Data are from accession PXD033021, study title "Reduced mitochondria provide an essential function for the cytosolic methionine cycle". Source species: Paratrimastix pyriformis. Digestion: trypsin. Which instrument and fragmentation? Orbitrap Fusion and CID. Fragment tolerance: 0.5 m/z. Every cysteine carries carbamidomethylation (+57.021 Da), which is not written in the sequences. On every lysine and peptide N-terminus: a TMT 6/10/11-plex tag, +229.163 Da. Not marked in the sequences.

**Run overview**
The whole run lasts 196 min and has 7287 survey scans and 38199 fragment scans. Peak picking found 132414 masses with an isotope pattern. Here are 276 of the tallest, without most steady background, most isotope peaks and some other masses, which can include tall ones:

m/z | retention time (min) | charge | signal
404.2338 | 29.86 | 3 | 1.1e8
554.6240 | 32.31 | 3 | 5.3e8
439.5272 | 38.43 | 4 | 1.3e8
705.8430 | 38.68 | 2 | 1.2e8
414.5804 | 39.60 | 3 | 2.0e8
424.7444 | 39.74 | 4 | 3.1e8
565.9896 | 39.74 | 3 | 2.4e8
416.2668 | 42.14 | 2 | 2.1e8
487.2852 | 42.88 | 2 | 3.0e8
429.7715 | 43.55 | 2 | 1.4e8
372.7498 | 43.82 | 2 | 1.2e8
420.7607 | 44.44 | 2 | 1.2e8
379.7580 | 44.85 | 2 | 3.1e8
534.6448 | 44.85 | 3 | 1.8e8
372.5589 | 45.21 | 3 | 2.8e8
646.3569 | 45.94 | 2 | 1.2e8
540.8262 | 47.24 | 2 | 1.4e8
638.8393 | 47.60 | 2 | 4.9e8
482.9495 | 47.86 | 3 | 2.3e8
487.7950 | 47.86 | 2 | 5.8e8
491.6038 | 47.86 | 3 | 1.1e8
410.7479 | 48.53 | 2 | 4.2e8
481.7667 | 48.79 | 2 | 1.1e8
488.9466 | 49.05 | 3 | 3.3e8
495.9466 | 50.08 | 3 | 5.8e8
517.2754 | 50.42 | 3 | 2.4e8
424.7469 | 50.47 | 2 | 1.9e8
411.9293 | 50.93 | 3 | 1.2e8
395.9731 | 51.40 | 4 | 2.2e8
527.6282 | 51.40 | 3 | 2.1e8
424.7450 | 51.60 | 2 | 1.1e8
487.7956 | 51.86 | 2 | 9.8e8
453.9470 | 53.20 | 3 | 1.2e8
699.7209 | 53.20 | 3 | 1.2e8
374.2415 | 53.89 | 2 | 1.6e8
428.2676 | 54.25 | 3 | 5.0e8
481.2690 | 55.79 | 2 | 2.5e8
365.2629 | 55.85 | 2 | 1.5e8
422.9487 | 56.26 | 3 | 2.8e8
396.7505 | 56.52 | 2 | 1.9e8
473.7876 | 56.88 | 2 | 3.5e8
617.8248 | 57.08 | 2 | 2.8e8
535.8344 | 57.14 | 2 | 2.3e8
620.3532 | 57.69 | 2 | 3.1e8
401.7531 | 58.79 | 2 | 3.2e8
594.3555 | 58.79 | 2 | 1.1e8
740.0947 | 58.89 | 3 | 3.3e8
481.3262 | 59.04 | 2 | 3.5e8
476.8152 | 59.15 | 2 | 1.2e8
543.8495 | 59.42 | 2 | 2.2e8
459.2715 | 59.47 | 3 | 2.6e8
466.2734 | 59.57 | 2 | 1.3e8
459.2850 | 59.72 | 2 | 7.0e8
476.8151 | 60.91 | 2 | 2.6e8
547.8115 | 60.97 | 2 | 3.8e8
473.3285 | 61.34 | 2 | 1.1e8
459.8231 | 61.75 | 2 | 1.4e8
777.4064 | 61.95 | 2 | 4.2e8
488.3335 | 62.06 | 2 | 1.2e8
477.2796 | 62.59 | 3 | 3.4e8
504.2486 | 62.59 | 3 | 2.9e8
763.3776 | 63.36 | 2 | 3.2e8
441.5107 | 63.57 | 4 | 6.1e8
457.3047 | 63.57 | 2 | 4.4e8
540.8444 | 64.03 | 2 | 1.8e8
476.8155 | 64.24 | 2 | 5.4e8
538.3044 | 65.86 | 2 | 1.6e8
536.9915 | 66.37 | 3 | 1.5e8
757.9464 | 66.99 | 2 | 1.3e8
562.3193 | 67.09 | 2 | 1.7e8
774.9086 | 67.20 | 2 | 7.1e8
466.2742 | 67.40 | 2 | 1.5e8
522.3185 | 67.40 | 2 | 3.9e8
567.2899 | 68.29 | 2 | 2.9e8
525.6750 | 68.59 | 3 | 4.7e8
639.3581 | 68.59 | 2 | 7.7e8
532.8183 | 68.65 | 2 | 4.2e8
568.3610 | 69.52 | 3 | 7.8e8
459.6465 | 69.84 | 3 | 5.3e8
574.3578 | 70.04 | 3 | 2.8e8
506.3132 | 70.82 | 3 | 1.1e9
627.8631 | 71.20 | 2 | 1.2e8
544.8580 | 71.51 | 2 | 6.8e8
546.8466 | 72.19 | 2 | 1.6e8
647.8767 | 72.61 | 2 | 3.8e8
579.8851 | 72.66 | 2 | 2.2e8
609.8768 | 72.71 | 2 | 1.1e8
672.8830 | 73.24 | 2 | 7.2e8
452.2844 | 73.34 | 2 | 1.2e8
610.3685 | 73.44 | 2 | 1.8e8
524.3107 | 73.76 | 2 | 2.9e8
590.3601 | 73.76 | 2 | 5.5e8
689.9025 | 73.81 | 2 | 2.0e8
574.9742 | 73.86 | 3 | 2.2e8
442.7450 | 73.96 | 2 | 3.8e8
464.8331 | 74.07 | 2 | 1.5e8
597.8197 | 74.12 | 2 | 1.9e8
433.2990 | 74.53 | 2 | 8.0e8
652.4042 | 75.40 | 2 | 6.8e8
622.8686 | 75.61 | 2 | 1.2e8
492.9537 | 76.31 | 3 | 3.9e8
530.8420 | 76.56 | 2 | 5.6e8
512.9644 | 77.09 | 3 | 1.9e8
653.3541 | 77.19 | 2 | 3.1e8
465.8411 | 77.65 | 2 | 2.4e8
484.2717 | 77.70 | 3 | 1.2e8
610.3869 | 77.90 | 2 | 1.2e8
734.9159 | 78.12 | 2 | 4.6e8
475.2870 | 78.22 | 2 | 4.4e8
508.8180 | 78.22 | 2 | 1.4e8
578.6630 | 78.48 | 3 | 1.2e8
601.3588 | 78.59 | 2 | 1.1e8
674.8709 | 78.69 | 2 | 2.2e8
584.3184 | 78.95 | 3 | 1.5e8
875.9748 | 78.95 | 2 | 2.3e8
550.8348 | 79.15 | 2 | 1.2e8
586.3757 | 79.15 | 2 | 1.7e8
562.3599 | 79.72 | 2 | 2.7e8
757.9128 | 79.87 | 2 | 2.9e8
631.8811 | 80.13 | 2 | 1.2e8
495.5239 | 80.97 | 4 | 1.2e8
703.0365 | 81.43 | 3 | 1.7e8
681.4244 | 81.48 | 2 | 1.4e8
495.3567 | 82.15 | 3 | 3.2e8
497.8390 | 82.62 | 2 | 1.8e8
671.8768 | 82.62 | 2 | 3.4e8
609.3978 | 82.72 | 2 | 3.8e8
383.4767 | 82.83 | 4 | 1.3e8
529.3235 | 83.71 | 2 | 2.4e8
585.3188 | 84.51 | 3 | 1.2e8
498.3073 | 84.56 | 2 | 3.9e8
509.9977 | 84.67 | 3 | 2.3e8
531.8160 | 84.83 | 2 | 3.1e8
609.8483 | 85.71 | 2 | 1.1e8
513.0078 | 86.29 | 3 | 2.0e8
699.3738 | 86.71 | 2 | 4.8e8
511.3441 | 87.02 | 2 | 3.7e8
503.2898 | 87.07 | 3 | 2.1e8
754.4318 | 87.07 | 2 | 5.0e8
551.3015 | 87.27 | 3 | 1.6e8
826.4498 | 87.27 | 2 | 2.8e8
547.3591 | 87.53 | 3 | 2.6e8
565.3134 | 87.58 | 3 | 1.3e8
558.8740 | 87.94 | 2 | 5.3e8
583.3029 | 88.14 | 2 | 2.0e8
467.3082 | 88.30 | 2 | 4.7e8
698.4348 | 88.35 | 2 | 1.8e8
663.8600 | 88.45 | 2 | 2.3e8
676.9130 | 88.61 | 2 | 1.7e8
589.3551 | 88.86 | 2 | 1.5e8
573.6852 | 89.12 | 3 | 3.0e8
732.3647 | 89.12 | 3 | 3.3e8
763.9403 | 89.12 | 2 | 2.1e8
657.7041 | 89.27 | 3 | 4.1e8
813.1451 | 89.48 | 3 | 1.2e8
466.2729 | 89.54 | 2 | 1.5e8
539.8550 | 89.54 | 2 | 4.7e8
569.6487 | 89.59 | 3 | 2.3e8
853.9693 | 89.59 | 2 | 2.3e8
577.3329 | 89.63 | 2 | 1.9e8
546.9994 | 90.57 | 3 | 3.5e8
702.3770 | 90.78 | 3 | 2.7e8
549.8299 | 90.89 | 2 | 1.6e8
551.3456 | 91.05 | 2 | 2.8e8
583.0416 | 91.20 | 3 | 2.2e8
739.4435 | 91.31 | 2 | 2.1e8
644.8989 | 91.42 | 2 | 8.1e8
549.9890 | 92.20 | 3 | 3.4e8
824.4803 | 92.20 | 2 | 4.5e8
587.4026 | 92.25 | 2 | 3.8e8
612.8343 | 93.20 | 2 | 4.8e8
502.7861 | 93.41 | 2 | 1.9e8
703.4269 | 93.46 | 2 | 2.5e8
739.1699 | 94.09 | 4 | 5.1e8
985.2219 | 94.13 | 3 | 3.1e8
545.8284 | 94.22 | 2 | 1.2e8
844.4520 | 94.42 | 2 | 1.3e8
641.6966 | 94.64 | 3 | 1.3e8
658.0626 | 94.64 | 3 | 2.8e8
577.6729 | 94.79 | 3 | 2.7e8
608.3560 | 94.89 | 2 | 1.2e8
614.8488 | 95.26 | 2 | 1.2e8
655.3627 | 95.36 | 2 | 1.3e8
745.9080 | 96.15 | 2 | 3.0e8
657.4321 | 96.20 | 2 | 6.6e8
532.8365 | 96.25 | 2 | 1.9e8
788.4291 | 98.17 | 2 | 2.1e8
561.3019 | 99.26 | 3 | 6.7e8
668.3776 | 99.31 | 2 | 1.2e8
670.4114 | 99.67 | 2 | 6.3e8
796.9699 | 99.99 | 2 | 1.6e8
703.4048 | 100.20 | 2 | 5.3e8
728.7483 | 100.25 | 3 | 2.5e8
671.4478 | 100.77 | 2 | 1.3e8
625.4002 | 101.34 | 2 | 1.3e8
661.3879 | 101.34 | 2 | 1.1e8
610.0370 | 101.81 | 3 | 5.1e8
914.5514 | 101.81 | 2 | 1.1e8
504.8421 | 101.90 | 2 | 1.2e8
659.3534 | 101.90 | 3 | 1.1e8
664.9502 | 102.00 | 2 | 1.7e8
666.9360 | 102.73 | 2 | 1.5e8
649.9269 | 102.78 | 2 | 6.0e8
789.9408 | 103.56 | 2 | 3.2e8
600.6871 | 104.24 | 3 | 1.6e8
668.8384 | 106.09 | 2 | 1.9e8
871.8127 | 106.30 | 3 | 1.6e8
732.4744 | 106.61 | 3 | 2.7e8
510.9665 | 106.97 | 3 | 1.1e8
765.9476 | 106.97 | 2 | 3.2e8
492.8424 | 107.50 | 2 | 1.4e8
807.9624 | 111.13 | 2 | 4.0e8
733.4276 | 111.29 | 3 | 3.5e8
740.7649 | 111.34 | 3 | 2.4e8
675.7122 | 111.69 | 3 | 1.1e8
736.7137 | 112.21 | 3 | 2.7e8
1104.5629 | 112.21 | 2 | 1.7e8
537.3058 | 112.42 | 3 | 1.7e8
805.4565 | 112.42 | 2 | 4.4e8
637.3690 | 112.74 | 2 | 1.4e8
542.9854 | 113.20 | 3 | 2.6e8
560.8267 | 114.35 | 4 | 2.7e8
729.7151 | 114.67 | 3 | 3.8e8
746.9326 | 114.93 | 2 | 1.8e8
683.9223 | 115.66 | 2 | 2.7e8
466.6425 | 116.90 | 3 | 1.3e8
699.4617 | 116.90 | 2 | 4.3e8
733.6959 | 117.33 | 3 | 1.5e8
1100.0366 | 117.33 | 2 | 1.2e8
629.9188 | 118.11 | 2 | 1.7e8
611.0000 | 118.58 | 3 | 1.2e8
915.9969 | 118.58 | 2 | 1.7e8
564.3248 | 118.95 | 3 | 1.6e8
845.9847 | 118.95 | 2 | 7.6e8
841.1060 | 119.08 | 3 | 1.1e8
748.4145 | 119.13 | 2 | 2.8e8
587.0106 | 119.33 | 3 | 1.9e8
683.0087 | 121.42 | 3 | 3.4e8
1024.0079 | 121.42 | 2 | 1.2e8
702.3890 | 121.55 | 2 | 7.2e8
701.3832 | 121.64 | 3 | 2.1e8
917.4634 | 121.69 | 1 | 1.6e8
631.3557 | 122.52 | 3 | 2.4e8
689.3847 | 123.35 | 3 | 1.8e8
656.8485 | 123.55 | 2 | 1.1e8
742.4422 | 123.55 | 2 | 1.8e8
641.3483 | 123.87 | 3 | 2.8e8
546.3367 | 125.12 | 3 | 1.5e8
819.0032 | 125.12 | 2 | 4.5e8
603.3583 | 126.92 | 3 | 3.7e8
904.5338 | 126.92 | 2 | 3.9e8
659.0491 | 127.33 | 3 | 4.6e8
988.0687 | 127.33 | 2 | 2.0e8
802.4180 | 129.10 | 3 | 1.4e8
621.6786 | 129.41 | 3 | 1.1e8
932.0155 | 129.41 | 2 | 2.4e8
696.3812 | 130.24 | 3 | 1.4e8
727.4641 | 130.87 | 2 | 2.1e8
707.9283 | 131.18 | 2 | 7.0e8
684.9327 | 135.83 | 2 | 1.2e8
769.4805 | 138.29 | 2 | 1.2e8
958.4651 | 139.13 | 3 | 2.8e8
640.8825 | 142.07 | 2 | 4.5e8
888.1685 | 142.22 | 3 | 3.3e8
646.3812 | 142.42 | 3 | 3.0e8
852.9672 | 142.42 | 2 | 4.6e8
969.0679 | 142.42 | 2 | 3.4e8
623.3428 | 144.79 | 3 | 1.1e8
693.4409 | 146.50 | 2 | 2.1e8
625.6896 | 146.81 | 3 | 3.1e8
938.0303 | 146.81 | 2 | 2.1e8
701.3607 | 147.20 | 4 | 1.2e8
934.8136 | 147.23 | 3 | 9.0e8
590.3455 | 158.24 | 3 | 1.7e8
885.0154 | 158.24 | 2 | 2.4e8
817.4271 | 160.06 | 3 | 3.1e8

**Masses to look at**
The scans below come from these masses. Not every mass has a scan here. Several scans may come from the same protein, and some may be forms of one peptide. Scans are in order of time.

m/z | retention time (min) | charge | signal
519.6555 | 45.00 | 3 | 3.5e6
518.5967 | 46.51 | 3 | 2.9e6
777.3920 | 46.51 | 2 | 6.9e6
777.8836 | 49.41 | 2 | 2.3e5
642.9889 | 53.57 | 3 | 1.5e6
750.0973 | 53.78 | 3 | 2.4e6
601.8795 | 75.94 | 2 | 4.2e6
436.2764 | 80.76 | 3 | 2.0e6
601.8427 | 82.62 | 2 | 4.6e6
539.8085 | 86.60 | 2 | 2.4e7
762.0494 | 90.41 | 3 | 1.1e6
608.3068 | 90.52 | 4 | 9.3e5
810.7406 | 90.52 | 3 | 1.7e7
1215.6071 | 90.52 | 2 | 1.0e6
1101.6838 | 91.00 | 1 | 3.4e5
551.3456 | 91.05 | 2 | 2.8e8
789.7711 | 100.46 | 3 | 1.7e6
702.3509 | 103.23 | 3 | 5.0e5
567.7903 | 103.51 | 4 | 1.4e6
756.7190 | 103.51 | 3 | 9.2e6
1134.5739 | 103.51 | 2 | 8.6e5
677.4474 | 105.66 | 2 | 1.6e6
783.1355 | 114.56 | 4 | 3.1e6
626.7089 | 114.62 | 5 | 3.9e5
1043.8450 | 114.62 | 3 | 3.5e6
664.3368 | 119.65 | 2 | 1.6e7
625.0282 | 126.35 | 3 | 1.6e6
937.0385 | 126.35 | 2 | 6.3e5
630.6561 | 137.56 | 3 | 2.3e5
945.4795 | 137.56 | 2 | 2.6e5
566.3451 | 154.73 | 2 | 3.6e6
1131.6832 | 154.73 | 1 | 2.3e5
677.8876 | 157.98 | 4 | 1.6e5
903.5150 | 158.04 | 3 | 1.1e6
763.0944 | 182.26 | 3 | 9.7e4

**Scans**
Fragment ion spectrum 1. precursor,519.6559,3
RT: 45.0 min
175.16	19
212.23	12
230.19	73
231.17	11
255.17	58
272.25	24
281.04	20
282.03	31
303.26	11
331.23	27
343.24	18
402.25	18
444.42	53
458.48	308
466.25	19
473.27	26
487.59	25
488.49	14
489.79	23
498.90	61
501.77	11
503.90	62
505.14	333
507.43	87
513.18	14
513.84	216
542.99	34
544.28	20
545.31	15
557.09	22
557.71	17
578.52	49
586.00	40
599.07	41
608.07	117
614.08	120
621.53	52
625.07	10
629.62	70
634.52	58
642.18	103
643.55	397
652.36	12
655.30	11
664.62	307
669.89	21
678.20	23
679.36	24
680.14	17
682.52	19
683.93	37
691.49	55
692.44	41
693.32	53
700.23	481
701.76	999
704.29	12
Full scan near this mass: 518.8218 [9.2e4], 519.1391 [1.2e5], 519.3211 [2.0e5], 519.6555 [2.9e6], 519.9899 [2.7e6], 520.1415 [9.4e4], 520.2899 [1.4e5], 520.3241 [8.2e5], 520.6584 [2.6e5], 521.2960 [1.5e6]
Leading candidate: unassigned

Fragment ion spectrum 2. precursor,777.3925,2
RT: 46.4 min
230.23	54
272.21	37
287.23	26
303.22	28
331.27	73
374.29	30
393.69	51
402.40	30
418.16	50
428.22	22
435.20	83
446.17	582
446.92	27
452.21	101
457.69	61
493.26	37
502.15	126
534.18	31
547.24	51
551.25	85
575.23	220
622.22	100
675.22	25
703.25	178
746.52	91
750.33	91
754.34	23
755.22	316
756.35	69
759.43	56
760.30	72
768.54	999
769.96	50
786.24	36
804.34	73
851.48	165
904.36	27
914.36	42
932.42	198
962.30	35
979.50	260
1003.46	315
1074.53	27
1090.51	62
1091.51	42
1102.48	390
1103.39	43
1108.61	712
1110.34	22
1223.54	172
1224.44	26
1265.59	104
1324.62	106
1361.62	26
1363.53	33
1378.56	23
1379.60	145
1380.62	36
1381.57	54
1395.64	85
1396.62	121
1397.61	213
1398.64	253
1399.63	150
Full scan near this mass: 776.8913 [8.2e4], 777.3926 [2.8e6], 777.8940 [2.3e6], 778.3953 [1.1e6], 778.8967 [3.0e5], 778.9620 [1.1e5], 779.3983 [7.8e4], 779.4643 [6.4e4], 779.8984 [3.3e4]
Leading candidate: TDEQTQAVYNR (prob. 0.99)
From: Methylenetetrahydrofolate reductase 1 (PAPYR_5097, A0ABQ8UQQ9)
Ions assigned: 452.21 is y3 +YNR, 551.25 is y4 +V, 622.22 is y5 +A, 750.33 is y6 +Q, 851.48 is y7 +T, 979.50 is y8 +Q, 1108.61 is y9 +E, 1223.54 is y10 +D, 331.27 is b1 +T, 446.17 is b2 +D, 575.23 is b3 +E, 703.25 is b4 +Q, 804.34 is b5 +T, 932.42 is b6 +Q, 1003.46 is b7 +A, 1102.48 is b8 +V, 1265.59 is b9 +Y, 1379.60 is b10 +N, 435.20 is y3-NH3, 534.18 is y4-NH3, 1090.51 is y9-H2O, 428.22 is b2-H2O, 914.36 is b6-H2O, 1361.62 is b10-H2O, 303.22 is a1, 418.16 is a2, 547.24 is a3, 675.22 is a4, 1074.53 is a8, 768.54 is parent-H2O^2, 1103.39 is b8 iso1, 1224.44 is y10 iso1, 1380.62 is b10 iso1

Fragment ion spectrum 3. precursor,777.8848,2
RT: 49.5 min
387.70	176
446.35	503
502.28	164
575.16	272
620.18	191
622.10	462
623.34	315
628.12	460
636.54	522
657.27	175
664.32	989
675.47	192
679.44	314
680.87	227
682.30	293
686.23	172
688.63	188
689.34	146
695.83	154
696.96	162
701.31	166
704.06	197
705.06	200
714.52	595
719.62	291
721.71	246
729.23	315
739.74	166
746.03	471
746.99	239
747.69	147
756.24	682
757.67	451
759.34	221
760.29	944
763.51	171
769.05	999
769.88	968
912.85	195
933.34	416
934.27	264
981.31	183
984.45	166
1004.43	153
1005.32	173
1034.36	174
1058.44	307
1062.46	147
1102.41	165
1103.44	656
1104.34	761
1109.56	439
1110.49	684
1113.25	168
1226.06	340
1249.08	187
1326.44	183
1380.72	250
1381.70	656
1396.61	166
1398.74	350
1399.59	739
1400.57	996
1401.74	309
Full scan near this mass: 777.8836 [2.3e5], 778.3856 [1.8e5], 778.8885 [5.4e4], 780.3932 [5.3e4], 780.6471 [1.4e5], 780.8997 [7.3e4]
Leading candidate: TDEQ(deam)TQAVYNR (prob. 0.35) or TDEQTQ(deam)AVYNR (prob. 0.15)
The peaks do not settle the modification site.
From: Methylenetetrahydrofolate reductase 1 (PAPYR_5097, A0ABQ8UQQ9), if the peptide is right
Ions assigned (first sequence): 622.10 is y5, 1109.56 is y9, 446.35 is b2 +TD, 575.16 is b3 +E, 704.06 is b4 +Q(deam), 933.34 is b6 +TQ, 1004.43 is b7 +A, 1103.44 is b8 +V, 1380.72 is b10 +YN, 686.23 is b4-H2O, 769.05 is parent-H2O^2, 934.27 is b6 iso1

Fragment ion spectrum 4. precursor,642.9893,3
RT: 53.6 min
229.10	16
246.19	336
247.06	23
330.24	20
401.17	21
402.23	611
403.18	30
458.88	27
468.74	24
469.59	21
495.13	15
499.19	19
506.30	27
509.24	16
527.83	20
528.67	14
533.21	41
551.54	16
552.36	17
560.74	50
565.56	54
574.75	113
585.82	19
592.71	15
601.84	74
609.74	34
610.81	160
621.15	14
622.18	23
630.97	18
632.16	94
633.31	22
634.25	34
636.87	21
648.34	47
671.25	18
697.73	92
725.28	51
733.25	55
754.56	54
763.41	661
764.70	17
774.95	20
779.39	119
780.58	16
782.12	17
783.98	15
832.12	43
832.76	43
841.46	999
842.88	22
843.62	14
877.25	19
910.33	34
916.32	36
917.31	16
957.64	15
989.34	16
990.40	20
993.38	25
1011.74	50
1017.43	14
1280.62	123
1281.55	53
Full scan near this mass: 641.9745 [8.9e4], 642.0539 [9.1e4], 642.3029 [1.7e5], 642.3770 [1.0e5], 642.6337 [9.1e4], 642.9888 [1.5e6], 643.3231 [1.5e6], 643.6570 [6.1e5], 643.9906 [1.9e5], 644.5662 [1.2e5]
Leading candidate: GDPPEGQTHFVATDAR (prob. 0.99)
From: Methylenetetrahydrofolate reductase 1 (PAPYR_5097, A0ABQ8UQQ9)
Ions assigned: 246.19 is y2 +AR, 533.21 is y5 +ATD, 632.16 is y6 +V, 779.39 is y7 +F, 916.32 is y8 +H, 458.88 is y8^2, 601.84 is y11^2 +GQT, 763.41 is y14^2 +PPE, 402.23 is b2 +GD, 725.28 is b5 +PPE, 910.33 is b7 +GQ, 506.30 is b8^2 +T, 574.75 is b9^2 +H, 648.34 is b10^2 +F, 697.73 is b11^2 +V, 733.25 is b12^2 +A, 841.46 is b14^2 +TD, 993.38 is b8-H2O, 403.18 is b2 iso1, 633.31 is y6 iso1, 780.58 is y7 iso1, 917.31 is y8 iso1

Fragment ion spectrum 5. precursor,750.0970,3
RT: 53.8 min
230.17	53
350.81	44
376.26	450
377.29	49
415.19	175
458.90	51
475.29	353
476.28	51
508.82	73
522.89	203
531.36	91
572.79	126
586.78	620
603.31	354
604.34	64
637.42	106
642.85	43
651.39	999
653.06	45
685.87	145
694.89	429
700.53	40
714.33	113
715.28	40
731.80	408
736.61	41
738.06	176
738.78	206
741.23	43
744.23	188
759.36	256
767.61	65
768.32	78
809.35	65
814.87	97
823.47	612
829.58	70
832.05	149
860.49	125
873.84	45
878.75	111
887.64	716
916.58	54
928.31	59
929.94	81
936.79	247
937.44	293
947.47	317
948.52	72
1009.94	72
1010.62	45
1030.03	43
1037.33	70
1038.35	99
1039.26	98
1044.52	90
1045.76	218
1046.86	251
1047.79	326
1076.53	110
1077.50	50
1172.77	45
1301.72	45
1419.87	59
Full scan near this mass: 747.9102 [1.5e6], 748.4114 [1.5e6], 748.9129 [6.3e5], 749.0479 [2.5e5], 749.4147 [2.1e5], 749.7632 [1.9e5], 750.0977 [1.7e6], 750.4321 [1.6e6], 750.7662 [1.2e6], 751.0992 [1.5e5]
Leading candidate: KLESQQESEQQVK (prob. 0.99)
From: RNA helicase (PAPYR_7785, A0ABQ8UFG0)
Ions assigned: 376.26 is y1 +K, 475.29 is y2 +V, 603.31 is y3 +Q, 860.49 is y5 +EQ, 947.47 is y6 +S, 1076.53 is y7 +E, 700.53 is b2 +KL, 350.81 is b2^2, 829.58 is b3 +E, 415.19 is b3^2, 916.58 is b4 +S, 458.90 is b4^2, 1044.52 is b5 +Q, 522.89 is b5^2, 1172.77 is b6 +Q, 586.78 is b6^2, 1301.72 is b7 +E, 651.39 is b7^2, 694.89 is b8^2 +S, 759.36 is b9^2 +E, 823.47 is b10^2 +Q, 887.64 is b11^2 +Q, 937.44 is b12^2 +V, 714.33 is y4-NH3, 685.87 is b8-H2O^2, 814.87 is b10-NH3^2 or b10-H2O^2, 878.75 is b11-H2O^2 or b11-NH3^2, 744.23 is parent-H2O^3, 377.29 is y1 iso1, 476.28 is y2 iso1, 604.34 is y3 iso1, 715.28 is y4-NH3 iso1, 948.52 is y6 iso1, 1077.50 is y7 iso1

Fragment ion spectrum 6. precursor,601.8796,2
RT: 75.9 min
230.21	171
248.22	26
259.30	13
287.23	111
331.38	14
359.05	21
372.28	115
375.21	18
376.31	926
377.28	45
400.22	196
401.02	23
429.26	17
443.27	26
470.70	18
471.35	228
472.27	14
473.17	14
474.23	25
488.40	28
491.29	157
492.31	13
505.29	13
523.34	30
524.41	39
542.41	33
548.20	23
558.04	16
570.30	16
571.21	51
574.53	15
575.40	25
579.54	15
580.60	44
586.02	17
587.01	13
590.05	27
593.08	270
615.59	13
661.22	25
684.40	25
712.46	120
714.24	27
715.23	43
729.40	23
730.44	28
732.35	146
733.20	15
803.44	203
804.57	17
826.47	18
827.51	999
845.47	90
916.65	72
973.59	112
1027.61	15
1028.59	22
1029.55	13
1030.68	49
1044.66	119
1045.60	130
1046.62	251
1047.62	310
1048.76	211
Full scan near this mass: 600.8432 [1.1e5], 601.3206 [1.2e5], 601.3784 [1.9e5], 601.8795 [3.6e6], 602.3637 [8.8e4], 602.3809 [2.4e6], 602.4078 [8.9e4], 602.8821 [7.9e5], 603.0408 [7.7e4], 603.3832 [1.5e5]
Leading candidate: GLAQLDK (prob. 0.95)
From: Flavo-diiron protein FprA1 (PAPYR_9607, A0ABQ8U812)
Ions assigned: 376.31 is y1 +K, 491.29 is y2 +D, 732.35 is y4 +QL, 803.44 is y5 +A, 916.65 is y6 +L, 287.23 is b1 +G, 400.22 is b2 +L, 471.35 is b3 +A, 712.46 is b5 +QL, 827.51 is b6 +D, 474.23 is y2-NH3, 372.28 is a2, 443.27 is a3, 684.40 is a5, 593.08 is parent-H2O^2, 377.28 is y1 iso1, 472.27 is b3 iso1, 492.31 is y2 iso1, 733.20 is y4 iso1, 804.57 is y5 iso1

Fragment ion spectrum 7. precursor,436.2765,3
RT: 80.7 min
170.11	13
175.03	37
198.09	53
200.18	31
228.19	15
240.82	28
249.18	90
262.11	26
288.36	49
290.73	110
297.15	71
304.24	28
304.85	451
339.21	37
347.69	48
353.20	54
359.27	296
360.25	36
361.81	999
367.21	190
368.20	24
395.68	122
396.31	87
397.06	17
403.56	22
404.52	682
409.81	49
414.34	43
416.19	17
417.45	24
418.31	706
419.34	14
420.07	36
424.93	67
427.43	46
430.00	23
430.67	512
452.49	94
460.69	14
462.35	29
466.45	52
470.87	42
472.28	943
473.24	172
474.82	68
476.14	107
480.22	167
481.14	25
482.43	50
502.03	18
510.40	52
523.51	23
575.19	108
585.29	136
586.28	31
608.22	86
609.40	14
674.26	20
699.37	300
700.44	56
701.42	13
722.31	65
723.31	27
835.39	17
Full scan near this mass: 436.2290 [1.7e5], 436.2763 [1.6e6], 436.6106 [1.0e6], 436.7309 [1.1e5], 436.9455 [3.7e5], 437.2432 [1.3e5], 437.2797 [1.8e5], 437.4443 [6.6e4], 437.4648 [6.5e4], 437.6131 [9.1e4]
Leading candidate: HLQNILALR (prob. 0.99)
From: Methylenetetrahydrofolate reductase 1 (PAPYR_5097, A0ABQ8UQQ9)
Ions assigned: 175.03 is y1 +R, 359.27 is y3 +AL, 472.28 is y4 +L, 585.29 is y5 +I, 699.37 is y6 +N, 414.34 is y7^2 +Q, 470.87 is y8^2 +L, 367.21 is b1 +H, 480.22 is b2 +L, 608.22 is b3 +Q, 304.85 is b3^2, 722.31 is b4 +N, 361.81 is b4^2, 835.39 is b5 +I, 418.31 is b5^2, 474.82 is b6^2 +L, 510.40 is b7^2 +A, 339.21 is a1, 360.25 is y3 iso1, 368.20 is b1 iso1, 473.24 is y4 iso1, 481.14 is b2 iso1, 586.28 is y5 iso1, 609.40 is b3 iso1, 700.44 is y6 iso1, 723.31 is b4 iso1

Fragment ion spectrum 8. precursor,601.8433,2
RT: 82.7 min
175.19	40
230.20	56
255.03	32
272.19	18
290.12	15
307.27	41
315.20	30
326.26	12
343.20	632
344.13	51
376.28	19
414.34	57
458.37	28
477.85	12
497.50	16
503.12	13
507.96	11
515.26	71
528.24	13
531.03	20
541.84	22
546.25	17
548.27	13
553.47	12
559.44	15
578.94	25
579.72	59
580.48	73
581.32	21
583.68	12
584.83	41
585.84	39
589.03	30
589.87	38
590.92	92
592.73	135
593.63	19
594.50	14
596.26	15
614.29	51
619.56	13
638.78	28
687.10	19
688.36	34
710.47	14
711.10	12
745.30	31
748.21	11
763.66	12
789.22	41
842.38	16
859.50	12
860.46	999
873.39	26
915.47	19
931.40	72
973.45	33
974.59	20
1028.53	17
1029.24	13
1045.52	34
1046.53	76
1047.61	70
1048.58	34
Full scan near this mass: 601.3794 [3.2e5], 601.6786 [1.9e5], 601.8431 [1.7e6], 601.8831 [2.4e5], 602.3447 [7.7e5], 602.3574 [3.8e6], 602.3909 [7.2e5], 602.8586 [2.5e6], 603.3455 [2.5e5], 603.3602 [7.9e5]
Leading candidate: LATVMDAPR (prob. 0.99)
From: Methylenetetrahydrofolate reductase 1 (PAPYR_5097, A0ABQ8UQQ9)
Ions assigned: 175.19 is y1 +R, 458.37 is y4 +DAP, 688.36 is y6 +VM, 860.46 is y8 +AT, 414.34 is b2 +LA, 515.26 is b3 +T, 614.29 is b4 +V, 745.30 is b5 +M, 931.40 is b7 +DA, 315.20 is a1, 343.20 is y3 or b1, 592.73 is parent-H2O^2

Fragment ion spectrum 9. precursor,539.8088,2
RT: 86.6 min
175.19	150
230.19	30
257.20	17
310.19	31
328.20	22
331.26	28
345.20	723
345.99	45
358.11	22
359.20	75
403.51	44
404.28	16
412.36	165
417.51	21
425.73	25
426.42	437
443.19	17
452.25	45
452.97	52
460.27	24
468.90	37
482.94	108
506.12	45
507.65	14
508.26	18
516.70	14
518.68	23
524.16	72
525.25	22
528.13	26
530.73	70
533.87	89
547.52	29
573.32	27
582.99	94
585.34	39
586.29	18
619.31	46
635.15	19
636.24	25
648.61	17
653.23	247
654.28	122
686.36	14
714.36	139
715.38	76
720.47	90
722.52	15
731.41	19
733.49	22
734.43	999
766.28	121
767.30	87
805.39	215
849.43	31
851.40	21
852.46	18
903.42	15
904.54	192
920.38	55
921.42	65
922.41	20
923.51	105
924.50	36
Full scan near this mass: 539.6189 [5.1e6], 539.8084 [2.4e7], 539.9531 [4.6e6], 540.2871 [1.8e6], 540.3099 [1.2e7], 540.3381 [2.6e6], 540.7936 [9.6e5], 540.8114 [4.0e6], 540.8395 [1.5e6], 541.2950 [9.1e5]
Leading candidate: EFLDAVR (prob. 0.99)
From: Isocitrate dehydrogenase [NADP] (PAPYR_1538, A0ABQ8USP9)
Ions assigned: 175.19 is y1 +R, 345.20 is y3 +AV, 460.27 is y4 +D, 573.32 is y5 +L, 720.47 is y6 +F, 359.20 is b1 +E, 619.31 is b3 +FL, 734.43 is b4 +D, 805.39 is b5 +A, 904.54 is b6 +V, 328.20 is y3-NH3, 331.26 is a1

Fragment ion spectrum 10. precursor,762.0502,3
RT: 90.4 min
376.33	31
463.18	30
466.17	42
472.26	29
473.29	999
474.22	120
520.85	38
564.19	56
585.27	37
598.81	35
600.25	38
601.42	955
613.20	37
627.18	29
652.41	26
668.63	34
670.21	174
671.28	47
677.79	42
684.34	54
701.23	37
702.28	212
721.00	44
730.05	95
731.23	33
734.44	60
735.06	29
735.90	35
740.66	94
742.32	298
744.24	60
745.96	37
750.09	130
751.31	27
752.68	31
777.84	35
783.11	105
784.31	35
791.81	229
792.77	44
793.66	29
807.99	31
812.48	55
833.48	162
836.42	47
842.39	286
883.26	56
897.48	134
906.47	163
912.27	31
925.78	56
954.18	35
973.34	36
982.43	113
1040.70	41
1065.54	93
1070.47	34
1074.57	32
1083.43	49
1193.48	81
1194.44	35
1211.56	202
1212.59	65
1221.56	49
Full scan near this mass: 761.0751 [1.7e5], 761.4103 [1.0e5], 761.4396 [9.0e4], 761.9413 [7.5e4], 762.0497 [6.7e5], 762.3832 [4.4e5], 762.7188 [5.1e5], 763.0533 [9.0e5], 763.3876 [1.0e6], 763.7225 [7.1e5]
Leading candidate: SQGVPCDTFDM(ox)VTQPK (prob. 0.99)
From: Flavo-diiron protein FprA1 (PAPYR_9607, A0ABQ8U812)
Ions assigned: 376.33 is y1 +K, 473.29 is y2 +P, 601.42 is y3 +Q, 702.28 is y4 +T, 973.34 is b7, 1074.57 is b8 +T, 1221.56 is b9 +F, 742.32 is b11^2 +DM(ox), 791.81 is b12^2 +V, 906.47 is b14^2 +TQ, 783.11 is b12-H2O^2, 897.48 is b14-H2O^2, 833.48 is b13-H2O^2 or y12-H2O^2, 842.39 is y12^2 or b13^2

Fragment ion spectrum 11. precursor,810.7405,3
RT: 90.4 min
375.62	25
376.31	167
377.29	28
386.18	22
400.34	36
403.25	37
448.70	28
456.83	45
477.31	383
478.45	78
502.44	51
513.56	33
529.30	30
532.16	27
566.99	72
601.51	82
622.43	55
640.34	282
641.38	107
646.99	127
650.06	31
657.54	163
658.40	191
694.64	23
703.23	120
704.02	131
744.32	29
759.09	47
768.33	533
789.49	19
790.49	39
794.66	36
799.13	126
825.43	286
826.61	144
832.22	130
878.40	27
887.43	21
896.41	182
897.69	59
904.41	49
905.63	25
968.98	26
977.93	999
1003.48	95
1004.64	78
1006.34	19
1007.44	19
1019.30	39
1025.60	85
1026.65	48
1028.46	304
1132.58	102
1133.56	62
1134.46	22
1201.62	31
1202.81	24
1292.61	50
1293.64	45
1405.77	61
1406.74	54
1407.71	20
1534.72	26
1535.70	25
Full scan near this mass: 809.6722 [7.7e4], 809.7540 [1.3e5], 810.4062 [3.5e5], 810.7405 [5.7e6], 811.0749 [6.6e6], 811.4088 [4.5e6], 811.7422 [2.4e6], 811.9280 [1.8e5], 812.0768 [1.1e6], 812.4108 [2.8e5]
Leading candidate: AVEQSCVECIEAGQYTK (prob. 0.99)
From: Isocitrate dehydrogenase [NADP] (PAPYR_1538, A0ABQ8USP9)
Ions assigned: 376.31 is y1 +K, 477.31 is y2 +T, 640.34 is y3 +Y, 768.33 is y4 +Q, 825.43 is y5 +G, 896.41 is y6 +A, 448.70 is y6^2, 1025.60 is y7 +E, 650.06 is y9^2 +CI, 400.34 is b2 +AV, 529.30 is b3 +E, 657.54 is b4 +Q, 744.32 is b5 +S, 904.41 is b6 +C, 1003.48 is b7 +V, 1132.58 is b8 +E, 566.99 is b8^2, 1292.61 is b9 +C, 646.99 is b9^2, 1405.77 is b10 +I, 703.23 is b10^2, 1534.72 is b11 +E, 832.22 is b13^2 +AG, 977.93 is b15^2 +QY, 1028.46 is b16^2 +T, 622.43 is y3-H2O, 377.29 is y1 iso1, 478.45 is y2 iso1, 641.38 is y3 iso1, 826.61 is y5 iso1, 1004.64 is b7 iso1, 1026.65 is y7 iso1, 1133.56 is b8 iso1, 1293.64 is b9 iso1, 1406.74 is b10 iso1, 1535.70 is b11 iso1

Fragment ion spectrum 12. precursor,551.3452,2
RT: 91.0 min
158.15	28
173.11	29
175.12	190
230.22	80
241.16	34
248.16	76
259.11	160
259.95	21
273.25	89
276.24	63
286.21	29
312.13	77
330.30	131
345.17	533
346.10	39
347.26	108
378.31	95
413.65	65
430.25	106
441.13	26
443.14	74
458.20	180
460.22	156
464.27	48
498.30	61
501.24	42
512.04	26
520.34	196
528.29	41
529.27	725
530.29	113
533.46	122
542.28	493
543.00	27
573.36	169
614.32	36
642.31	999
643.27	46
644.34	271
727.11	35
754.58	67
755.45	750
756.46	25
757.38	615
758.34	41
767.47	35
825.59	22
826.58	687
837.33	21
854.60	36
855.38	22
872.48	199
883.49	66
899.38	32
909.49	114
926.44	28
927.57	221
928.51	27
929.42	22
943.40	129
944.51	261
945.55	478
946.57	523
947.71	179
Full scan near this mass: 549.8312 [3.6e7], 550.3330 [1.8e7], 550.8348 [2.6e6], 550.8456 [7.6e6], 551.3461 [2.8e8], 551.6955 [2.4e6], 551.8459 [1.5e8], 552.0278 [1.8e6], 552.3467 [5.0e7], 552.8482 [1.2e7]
Leading candidate: DLALIATR (prob. 0.99)
From: Isocitrate dehydrogenase [NADP] (PAPYR_1538, A0ABQ8USP9)
Ions assigned: 175.12 is y1 +R, 276.24 is y2 +T, 347.26 is y3 +A, 460.22 is y4 +I, 573.36 is y5 +L, 644.34 is y6 +A, 757.38 is y7 +L, 345.17 is b1 +D, 458.20 is b2 +L, 529.27 is b3 +A, 642.31 is b4 +L, 755.45 is b5 +I, 826.58 is b6 +A, 927.57 is b7 +T, 259.11 is y2-NH3, 443.14 is y4-NH3, 909.49 is b7-H2O, 430.25 is a2, 501.24 is a3, 614.32 is a4, 542.28 is parent-H2O^2, 530.29 is b3 iso1, 643.27 is b4 iso1, 756.46 is b5 iso1, 758.34 is y7 iso1, 928.51 is b7 iso1

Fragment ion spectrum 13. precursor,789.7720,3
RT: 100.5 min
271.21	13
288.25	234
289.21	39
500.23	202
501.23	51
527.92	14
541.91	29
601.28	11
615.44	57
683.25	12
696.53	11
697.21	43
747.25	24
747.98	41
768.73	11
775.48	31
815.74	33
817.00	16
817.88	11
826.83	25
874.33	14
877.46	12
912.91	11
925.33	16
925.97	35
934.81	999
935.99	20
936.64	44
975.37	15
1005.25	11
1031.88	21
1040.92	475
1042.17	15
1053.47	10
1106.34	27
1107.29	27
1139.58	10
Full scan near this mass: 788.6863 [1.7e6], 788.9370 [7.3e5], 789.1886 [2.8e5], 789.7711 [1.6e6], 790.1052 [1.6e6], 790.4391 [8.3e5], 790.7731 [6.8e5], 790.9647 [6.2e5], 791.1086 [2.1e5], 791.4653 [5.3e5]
Leading candidate: EVKPGLFYTGTTDPDLR (prob. 0.99)
From: Flavo-diiron protein FprA1 (PAPYR_9607, A0ABQ8U812)
Ions assigned: 288.25 is y2 +LR, 500.23 is y4 +PD, 815.74 is b3 +EVK, 541.91 is b6^2 +PGL, 697.21 is b8^2 +FY, 826.83 is b11^2 +TGT, 934.81 is b13^2 +TD, 1040.92 is b15^2 +PD, 501.23 is y4 iso1

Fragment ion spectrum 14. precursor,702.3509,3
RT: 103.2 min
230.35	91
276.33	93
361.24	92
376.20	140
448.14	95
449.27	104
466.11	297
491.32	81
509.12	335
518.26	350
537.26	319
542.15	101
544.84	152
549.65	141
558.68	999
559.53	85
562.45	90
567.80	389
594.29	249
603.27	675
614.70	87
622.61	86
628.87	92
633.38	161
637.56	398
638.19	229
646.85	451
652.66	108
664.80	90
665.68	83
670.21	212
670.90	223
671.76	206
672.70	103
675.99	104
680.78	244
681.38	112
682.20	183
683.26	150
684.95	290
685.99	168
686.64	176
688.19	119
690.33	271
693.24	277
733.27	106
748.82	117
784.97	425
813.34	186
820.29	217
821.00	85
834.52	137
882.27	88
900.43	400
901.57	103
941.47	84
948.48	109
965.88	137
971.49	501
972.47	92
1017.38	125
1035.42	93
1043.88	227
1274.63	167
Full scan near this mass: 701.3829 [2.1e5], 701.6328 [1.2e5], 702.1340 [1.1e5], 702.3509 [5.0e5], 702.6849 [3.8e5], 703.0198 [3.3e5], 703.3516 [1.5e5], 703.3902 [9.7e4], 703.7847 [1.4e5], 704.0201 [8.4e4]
Leading candidate: GEETSTNSVASIYAW(kyn)TR (prob. 0.90)
From: Isocitrate dehydrogenase [NADP] (PAPYR_1538, A0ABQ8USP9)
Ions assigned: 466.11 is y3 +W(kyn)TR, 537.26 is y4 +A, 813.34 is y6 +IY, 900.43 is y7 +S, 971.49 is y8 +A, 733.27 is b5, 834.52 is b6 +T, 948.48 is b7 +N, 1035.42 is b8 +S, 518.26 is b8^2, 567.80 is b9^2 +V, 603.27 is b10^2 +A, 646.85 is b11^2 +S, 784.97 is b13^2 +IY, 820.29 is b14^2 +A, 965.88 is b16^2 +W(kyn)T, 509.12 is b8-H2O^2, 558.68 is b9-H2O^2, 594.29 is b10-H2O^2, 1274.63 is b11-H2O, 901.57 is y7 iso1, 972.47 is y8 iso1

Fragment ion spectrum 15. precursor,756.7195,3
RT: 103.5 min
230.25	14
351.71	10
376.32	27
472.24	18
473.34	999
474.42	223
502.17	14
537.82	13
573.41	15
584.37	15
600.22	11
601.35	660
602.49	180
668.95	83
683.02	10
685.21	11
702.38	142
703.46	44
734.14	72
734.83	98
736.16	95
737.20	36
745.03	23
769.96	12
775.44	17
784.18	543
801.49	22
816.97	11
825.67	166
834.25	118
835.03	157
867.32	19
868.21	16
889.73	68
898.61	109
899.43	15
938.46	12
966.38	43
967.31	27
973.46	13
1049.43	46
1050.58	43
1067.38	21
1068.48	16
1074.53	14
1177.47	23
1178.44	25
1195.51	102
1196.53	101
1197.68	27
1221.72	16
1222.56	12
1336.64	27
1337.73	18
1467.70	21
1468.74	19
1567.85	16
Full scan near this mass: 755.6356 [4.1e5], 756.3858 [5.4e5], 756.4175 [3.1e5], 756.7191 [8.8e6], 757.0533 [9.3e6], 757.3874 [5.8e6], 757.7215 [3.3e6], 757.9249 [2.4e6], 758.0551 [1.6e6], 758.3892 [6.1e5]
Compared with scan 10, the neutral mass is about 15.99 Da lighter. The peaks in common include that scan's b7, b8, y1, y2 and y4. Moved by the same mass, divided by the ion's charge: that scan's b12^2 to 784.18, b14^2 to 898.61.
Leading candidate: SQGVPCDTFDMVTQPK (prob. 0.99)
From: Flavo-diiron protein FprA1 (PAPYR_9607, A0ABQ8U812)
Ions assigned: 376.32 is y1 +K, 473.34 is y2 +P, 702.38 is y4 +TQ, 801.49 is y5 +V, 973.46 is b7, 1074.53 is b8 +T, 1336.64 is b10 +FD, 668.95 is b10^2, 1467.70 is b11 +M, 784.18 is b12^2 +V, 898.61 is b14^2 +TQ, 601.35 is y3 or b4, 825.67 is b13-H2O^2 or y12-H2O^2, 834.25 is b13^2 or y12^2, 474.42 is y2 iso1, 703.46 is y4 iso1, 1337.73 is b10 iso1, 1468.74 is b11 iso1

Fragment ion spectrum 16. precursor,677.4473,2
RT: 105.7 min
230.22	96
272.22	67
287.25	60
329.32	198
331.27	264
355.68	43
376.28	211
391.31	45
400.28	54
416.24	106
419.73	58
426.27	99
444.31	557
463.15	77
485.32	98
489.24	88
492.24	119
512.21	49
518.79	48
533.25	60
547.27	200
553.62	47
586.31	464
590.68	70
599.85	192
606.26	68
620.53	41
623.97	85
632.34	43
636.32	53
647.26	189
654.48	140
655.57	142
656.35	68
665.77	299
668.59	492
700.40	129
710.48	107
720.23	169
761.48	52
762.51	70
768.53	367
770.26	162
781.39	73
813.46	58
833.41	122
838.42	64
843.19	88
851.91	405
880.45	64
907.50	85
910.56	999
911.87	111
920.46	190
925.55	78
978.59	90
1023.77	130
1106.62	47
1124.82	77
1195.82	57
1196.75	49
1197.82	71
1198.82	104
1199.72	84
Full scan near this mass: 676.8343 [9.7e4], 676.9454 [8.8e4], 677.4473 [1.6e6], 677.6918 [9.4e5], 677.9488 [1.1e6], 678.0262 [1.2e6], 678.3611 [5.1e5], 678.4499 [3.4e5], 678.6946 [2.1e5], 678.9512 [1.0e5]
Leading candidate: TLPLNPLK (prob. 0.99)
From: Flavo-diiron protein FprA1 (PAPYR_9607, A0ABQ8U812)
Ions assigned: 376.28 is y1 +K, 489.24 is y2 +L, 586.31 is y3 +P, 700.40 is y4 +N, 813.46 is y5 +L, 910.56 is y6 +P, 1023.77 is y7 +L, 331.27 is b1 +T, 444.31 is b2 +L, 654.48 is b4 +PL, 768.53 is b5 +N, 978.59 is b7 +PL, 426.27 is b2-H2O, 416.24 is a2, 668.59 is parent-H2O^2

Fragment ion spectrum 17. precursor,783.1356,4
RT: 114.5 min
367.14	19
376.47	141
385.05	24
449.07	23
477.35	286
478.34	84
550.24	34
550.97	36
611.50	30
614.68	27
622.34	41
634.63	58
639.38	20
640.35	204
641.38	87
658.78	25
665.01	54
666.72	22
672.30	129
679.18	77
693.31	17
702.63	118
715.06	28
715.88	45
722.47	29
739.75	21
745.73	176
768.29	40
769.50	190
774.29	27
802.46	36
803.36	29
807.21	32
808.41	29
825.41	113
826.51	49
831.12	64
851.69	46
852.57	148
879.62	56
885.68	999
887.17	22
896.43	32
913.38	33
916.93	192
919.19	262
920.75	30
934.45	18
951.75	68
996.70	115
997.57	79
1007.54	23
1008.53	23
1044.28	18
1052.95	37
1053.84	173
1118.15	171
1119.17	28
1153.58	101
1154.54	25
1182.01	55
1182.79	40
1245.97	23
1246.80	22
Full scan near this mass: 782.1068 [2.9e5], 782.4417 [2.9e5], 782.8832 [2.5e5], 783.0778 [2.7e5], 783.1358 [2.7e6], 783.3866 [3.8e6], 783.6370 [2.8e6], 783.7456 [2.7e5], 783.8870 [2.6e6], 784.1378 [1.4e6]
Relative to scan 11, the neutral mass is about 699.31 Da heavier. Shared peaks include that scan's y1, y2, y3, y5 and y6. Moved by the same mass, divided by the ion's charge: scan 11's b8^2 to 916.93 (b14^2 here), b9^2 to 996.70 (b15^2 here), b10^2 to 1052.95 (b16^2 here).
Leading candidate: LAAFCHAVEQSCVECIEAGQYTK (prob. 0.99)
From: Isocitrate dehydrogenase [NADP] (PAPYR_1538, A0ABQ8USP9)
Ions assigned: 376.47 is y1 +K, 477.35 is y2 +T, 640.35 is y3 +Y, 825.41 is y5 +GQ, 896.43 is y6 +A, 722.47 is b11^2, 802.46 is b12^2 +C, 916.93 is b14^2 +VE, 996.70 is b15^2 +C, 1052.95 is b16^2 +I, 622.34 is y3-H2O, 1008.53 is y7-NH3, 478.34 is y2 iso1, 641.38 is y3 iso1, 826.51 is y5 iso1

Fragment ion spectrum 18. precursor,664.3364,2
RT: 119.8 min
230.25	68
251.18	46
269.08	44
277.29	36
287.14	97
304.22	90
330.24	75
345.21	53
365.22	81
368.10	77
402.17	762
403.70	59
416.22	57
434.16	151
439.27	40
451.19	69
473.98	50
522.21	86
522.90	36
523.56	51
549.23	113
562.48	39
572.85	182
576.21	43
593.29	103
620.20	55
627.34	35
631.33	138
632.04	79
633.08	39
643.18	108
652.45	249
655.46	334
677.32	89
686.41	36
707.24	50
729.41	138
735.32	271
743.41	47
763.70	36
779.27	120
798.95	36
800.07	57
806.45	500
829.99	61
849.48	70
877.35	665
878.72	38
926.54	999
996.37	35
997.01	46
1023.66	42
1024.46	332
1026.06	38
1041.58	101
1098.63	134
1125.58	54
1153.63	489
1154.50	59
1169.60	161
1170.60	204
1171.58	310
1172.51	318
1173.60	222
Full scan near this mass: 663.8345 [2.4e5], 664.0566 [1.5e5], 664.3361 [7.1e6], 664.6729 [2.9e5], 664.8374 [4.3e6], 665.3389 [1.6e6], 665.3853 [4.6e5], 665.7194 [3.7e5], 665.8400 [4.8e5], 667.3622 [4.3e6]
Leading candidate: GDFWAAFER (prob. 0.99)
From: Flavo-diiron protein FprA1 (PAPYR_9607, A0ABQ8U812)
Ions assigned: 304.22 is y2 +ER, 451.19 is y3 +F, 522.21 is y4 +A, 593.29 is y5 +A, 779.27 is y6 +W, 926.54 is y7 +F, 1041.58 is y8 +D, 287.14 is b1 +G, 402.17 is b2 +D, 549.23 is b3 +F, 735.32 is b4 +W, 806.45 is b5 +A, 877.35 is b6 +A, 1024.46 is b7 +F, 1153.63 is b8 +E, 434.16 is y3-NH3, 576.21 is y5-NH3, 849.48 is a6, 1125.58 is a8, 655.46 is parent-H2O^2, 1154.50 is b8 iso1

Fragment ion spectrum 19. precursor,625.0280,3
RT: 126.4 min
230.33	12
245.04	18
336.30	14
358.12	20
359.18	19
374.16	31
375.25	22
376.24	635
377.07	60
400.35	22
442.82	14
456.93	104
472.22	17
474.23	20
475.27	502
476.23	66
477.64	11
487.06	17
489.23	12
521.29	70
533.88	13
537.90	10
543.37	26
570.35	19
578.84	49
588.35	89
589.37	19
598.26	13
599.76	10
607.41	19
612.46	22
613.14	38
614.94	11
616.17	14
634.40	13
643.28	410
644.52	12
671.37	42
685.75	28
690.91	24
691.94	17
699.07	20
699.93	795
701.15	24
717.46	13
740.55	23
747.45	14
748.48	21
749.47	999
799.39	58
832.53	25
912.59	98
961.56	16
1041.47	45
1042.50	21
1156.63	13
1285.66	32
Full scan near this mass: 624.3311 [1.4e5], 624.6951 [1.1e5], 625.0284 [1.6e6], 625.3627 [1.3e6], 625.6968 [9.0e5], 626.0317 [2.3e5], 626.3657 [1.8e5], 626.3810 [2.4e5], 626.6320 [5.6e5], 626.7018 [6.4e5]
Leading candidate: ELAQQIEDELVK (prob. 0.99)
From: RNA helicase (PAPYR_7785, A0ABQ8UFG0)
Ions assigned: 376.24 is y1 +K, 475.27 is y2 +V, 588.35 is y3 +L, 832.53 is y5 +DE, 961.56 is y6 +E, 543.37 is b3 +ELA, 671.37 is b4 +Q, 799.39 is b5 +Q, 912.59 is b6 +I, 456.93 is b6^2, 1041.47 is b7 +E, 521.29 is b7^2, 578.84 is b8^2 +D, 1285.66 is b9 +E, 643.28 is b9^2, 699.93 is b10^2 +L, 749.47 is b11^2 +V, 690.91 is b10-H2O^2, 740.55 is b11-H2O^2, 377.07 is y1 iso1, 476.23 is y2 iso1, 589.37 is y3 iso1, 1042.50 is b7 iso1

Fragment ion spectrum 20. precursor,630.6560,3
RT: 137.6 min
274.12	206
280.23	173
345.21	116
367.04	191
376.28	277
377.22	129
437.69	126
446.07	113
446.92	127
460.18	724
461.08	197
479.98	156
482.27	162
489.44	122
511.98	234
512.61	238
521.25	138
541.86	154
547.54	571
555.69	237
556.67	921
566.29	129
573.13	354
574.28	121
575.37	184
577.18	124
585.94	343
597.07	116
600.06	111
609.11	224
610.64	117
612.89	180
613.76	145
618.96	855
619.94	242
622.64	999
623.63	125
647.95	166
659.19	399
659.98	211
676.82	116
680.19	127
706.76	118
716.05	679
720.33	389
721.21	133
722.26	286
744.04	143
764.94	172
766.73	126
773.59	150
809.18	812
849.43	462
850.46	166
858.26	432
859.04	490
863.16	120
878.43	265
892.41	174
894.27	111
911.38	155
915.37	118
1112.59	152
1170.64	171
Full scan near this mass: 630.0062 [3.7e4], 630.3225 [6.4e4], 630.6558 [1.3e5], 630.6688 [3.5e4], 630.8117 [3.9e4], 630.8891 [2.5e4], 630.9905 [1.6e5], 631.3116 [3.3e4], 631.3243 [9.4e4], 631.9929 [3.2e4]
Against scan 9, the neutral mass is about 811.34 Da heavier. Shared peaks include that scan's y3, y4, y5 and y6. Shifted by that mass: scan 9's b1 to 1170.64 (b8 here).
Leading candidate: SEYLSTMEFLDAVR (prob. 0.99)
From: Isocitrate dehydrogenase [NADP] (PAPYR_1538, A0ABQ8USP9)
Ions assigned: 274.12 is y2 +VR, 345.21 is y3 +A, 460.18 is y4 +D, 573.13 is y5 +L, 720.33 is y6 +F, 849.43 is y7 +E, 446.07 is b2 +SE, 609.11 is b3 +Y, 722.26 is b4 +L, 521.25 is b7^2 +STM, 1170.64 is b8 +E, 585.94 is b8^2, 659.19 is b9^2 +F, 716.05 is b10^2 +L, 773.59 is b11^2 +D, 858.26 is b13^2 +AV, 892.41 is b6-H2O, 809.18 is b12^2 or b5, 461.08 is y4 iso1, 574.28 is y5 iso1, 721.21 is y6 iso1, 850.46 is y7 iso1

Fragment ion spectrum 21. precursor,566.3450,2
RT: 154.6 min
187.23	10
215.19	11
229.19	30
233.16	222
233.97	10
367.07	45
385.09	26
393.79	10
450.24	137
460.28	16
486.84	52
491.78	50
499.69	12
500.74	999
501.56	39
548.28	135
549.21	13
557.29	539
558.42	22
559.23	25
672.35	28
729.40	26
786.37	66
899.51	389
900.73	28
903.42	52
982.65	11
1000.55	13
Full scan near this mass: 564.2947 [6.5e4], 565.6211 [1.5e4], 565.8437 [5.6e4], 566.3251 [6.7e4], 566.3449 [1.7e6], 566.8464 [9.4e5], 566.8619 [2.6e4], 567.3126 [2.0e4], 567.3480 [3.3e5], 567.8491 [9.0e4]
Leading candidate: TLDLGGLTL (prob. 0.99)
From: Flavo-diiron protein FprA1 (PAPYR_9607, A0ABQ8U812)
Ions assigned: 233.16 is y2 +TL, 559.23 is b3 +TLD, 672.35 is b4 +L, 729.40 is b5 +G, 786.37 is b6 +G, 899.51 is b7 +L, 1000.55 is b8 +T, 385.09 is y4-H2O, 557.29 is parent-H2O^2

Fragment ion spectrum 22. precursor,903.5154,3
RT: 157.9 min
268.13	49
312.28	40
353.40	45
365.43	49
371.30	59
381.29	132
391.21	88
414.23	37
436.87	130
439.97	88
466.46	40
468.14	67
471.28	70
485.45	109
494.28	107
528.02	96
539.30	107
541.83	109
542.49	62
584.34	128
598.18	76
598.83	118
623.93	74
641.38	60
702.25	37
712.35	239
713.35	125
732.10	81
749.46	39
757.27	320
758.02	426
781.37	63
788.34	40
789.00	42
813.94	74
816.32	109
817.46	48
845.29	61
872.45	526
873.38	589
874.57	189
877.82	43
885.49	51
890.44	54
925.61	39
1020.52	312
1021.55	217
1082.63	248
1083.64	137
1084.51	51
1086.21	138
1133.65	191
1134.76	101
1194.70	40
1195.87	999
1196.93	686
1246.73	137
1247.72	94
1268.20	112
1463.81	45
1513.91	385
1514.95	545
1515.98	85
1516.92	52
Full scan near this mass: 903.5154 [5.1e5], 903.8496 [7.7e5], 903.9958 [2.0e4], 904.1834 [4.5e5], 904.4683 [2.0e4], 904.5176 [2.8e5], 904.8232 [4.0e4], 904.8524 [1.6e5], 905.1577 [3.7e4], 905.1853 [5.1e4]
Leading candidate: ALGIQCPIIPGILLFGNYAGVHR (prob. 0.99)
From: Methylenetetrahydrofolate reductase 1 (PAPYR_5097, A0ABQ8UQQ9)
Ions assigned: 312.28 is y2 +HR, 468.14 is y4 +GV, 539.30 is y5 +A, 702.25 is y6 +Y, 816.32 is y7 +N, 873.38 is y8 +G, 1020.52 is y9 +F, 1133.65 is y10 +L, 1246.73 is y11 +L, 623.93 is y11^2, 1513.91 is y14 +PGI, 757.27 is y14^2, 813.94 is y15^2 +I, 414.23 is b2 +AL, 471.28 is b3 +G, 584.34 is b4 +I, 712.35 is b5 +Q, 872.45 is b6 +C, 436.87 is b6^2, 485.45 is b7^2 +P, 1082.63 is b8 +I, 541.83 is b8^2, 1195.87 is b9 +I, 732.10 is b12^2 +PGI, 788.34 is b13^2 +L, 845.29 is b14^2 +L, 1268.20 is b22^2, 713.35 is b5 iso1, 817.46 is y7 iso1, 874.57 is y8 iso1, 1021.55 is y9 iso1, 1083.64 is b8 iso1, 1134.76 is y10 iso1, 1196.93 is b9 iso1, 1247.72 is y11 iso1

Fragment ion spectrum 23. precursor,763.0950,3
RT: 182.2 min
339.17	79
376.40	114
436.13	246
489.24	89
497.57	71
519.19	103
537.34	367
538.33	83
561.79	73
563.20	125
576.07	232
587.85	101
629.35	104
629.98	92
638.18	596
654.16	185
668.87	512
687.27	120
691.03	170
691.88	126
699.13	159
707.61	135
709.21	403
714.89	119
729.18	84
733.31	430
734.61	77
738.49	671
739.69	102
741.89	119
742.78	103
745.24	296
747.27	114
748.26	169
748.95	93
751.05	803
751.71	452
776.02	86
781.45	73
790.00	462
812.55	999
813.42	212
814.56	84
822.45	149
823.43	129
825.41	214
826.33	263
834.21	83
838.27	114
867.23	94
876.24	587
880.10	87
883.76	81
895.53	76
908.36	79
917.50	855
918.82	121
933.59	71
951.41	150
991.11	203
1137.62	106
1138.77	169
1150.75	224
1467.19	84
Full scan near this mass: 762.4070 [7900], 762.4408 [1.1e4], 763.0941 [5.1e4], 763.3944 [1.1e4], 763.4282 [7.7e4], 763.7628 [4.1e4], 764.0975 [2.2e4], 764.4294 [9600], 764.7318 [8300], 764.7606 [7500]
Leading candidate: LVADALPQIWEIATTFNR (prob. 0.99)
From: Flavo-diiron protein FprA1 (PAPYR_9607, A0ABQ8U812)
Ions assigned: 436.13 is y3 +FNR, 537.34 is y4 +T, 638.18 is y5 +T, 709.21 is y6 +A, 822.45 is y7 +I, 951.41 is y8 +E, 1137.62 is y9 +W, 738.49 is y12^2 +PQI, 812.55 is b6, 1150.75 is b9 +PQI, 576.07 is b9^2, 668.87 is b10^2 +W, 733.31 is b11^2 +E, 790.00 is b12^2 +I, 825.41 is b13^2 +A, 876.24 is b14^2 +T, 933.59 is y8-H2O, 917.50 is b15-H2O^2, 991.11 is b16-H2O^2, 519.19 is y4-H2O or b8^2, 538.33 is y4 iso1, 813.42 is b6 iso1

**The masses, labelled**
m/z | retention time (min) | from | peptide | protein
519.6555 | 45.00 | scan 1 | unknown | -
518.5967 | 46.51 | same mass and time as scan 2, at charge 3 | TDEQTQAVYNR | Methylenetetrahydrofolate reductase 1 (A0ABQ8UQQ9)
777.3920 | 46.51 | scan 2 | TDEQTQAVYNR | Methylenetetrahydrofolate reductase 1 (A0ABQ8UQQ9)
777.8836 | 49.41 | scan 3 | TDEQ(deam)TQAVYNR (only a guess) | Methylenetetrahydrofolate reductase 1 (A0ABQ8UQQ9), if the peptide is right
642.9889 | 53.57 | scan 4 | GDPPEGQTHFVATDAR | Methylenetetrahydrofolate reductase 1 (A0ABQ8UQQ9)
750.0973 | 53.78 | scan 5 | KLESQQESEQQVK | RNA helicase (A0ABQ8UFG0)
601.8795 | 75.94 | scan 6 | GLAQLDK | Flavo-diiron protein FprA1 (A0ABQ8U812)
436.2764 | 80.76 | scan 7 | HLQNILALR | Methylenetetrahydrofolate reductase 1 (A0ABQ8UQQ9)
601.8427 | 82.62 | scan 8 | LATVMDAPR | Methylenetetrahydrofolate reductase 1 (A0ABQ8UQQ9)
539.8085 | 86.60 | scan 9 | EFLDAVR | Isocitrate dehydrogenase [NADP] (A0ABQ8USP9)
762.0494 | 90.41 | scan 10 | SQGVPCDTFDM(ox)VTQPK | Flavo-diiron protein FprA1 (A0ABQ8U812)
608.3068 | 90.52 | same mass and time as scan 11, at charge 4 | AVEQSCVECIEAGQYTK | Isocitrate dehydrogenase [NADP] (A0ABQ8USP9)
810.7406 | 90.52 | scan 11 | AVEQSCVECIEAGQYTK | Isocitrate dehydrogenase [NADP] (A0ABQ8USP9)
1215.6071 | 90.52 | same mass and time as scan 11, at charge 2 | AVEQSCVECIEAGQYTK | Isocitrate dehydrogenase [NADP] (A0ABQ8USP9)
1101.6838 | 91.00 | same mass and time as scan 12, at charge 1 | DLALIATR | Isocitrate dehydrogenase [NADP] (A0ABQ8USP9)
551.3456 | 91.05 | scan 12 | DLALIATR | Isocitrate dehydrogenase [NADP] (A0ABQ8USP9)
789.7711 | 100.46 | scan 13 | EVKPGLFYTGTTDPDLR | Flavo-diiron protein FprA1 (A0ABQ8U812)
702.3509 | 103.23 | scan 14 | GEETSTNSVASIYAW(kyn)TR | Isocitrate dehydrogenase [NADP] (A0ABQ8USP9)
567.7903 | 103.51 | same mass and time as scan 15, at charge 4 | SQGVPCDTFDMVTQPK | Flavo-diiron protein FprA1 (A0ABQ8U812)
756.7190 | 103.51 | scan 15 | SQGVPCDTFDMVTQPK | Flavo-diiron protein FprA1 (A0ABQ8U812)
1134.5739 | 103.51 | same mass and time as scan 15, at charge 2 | SQGVPCDTFDMVTQPK | Flavo-diiron protein FprA1 (A0ABQ8U812)
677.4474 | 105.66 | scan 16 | TLPLNPLK | Flavo-diiron protein FprA1 (A0ABQ8U812)
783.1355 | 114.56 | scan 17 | LAAFCHAVEQSCVECIEAGQYTK | Isocitrate dehydrogenase [NADP] (A0ABQ8USP9)
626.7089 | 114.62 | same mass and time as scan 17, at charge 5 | LAAFCHAVEQSCVECIEAGQYTK | Isocitrate dehydrogenase [NADP] (A0ABQ8USP9)
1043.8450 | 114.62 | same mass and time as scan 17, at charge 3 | LAAFCHAVEQSCVECIEAGQYTK | Isocitrate dehydrogenase [NADP] (A0ABQ8USP9)
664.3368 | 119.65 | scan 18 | GDFWAAFER | Flavo-diiron protein FprA1 (A0ABQ8U812)
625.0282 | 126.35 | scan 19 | ELAQQIEDELVK | RNA helicase (A0ABQ8UFG0)
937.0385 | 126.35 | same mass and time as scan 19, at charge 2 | ELAQQIEDELVK | RNA helicase (A0ABQ8UFG0)
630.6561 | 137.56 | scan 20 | SEYLSTMEFLDAVR | Isocitrate dehydrogenase [NADP] (A0ABQ8USP9)
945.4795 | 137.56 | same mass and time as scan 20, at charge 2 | SEYLSTMEFLDAVR | Isocitrate dehydrogenase [NADP] (A0ABQ8USP9)
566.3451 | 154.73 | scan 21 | TLDLGGLTL | Flavo-diiron protein FprA1 (A0ABQ8U812)
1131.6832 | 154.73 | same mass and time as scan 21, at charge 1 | TLDLGGLTL | Flavo-diiron protein FprA1 (A0ABQ8U812)
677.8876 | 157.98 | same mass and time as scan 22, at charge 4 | ALGIQCPIIPGILLFGNYAGVHR | Methylenetetrahydrofolate reductase 1 (A0ABQ8UQQ9)
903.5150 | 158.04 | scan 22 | ALGIQCPIIPGILLFGNYAGVHR | Methylenetetrahydrofolate reductase 1 (A0ABQ8UQQ9)
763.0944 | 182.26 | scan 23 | LVADALPQIWEIATTFNR | Flavo-diiron protein FprA1 (A0ABQ8U812)

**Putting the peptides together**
- Scans 2, 4, 7, 8 and 22: 5 peptides of Methylenetetrahydrofolate reductase 1 (PAPYR_5097, A0ABQ8UQQ9). These scans cover residues 28-38, 104-128, 202-224 and 496-504 of its 566 residues. Scan 3 may belong here too.
- Scans 5 and 19: 2 peptides of RNA helicase (PAPYR_7785, A0ABQ8UFG0). These scans cover residues 43-55 and 551-562 of its 1278 residues.
- Scans 6, 10, 13, 15, 16, 18, 21 and 23: 7 peptides of Flavo-diiron protein FprA1 (PAPYR_9607, A0ABQ8U812). These scans cover residues 7-23, 134-142, 214-220, 282-306, 317-334 and 371-378 of its 436 residues.
- Scans 9, 11, 12, 14, 17 and 20: 6 peptides of Isocitrate dehydrogenase [NADP] (PAPYR_1538, A0ABQ8USP9). These scans cover residues 323-339, 353-383 and 390-403 of its 415 residues.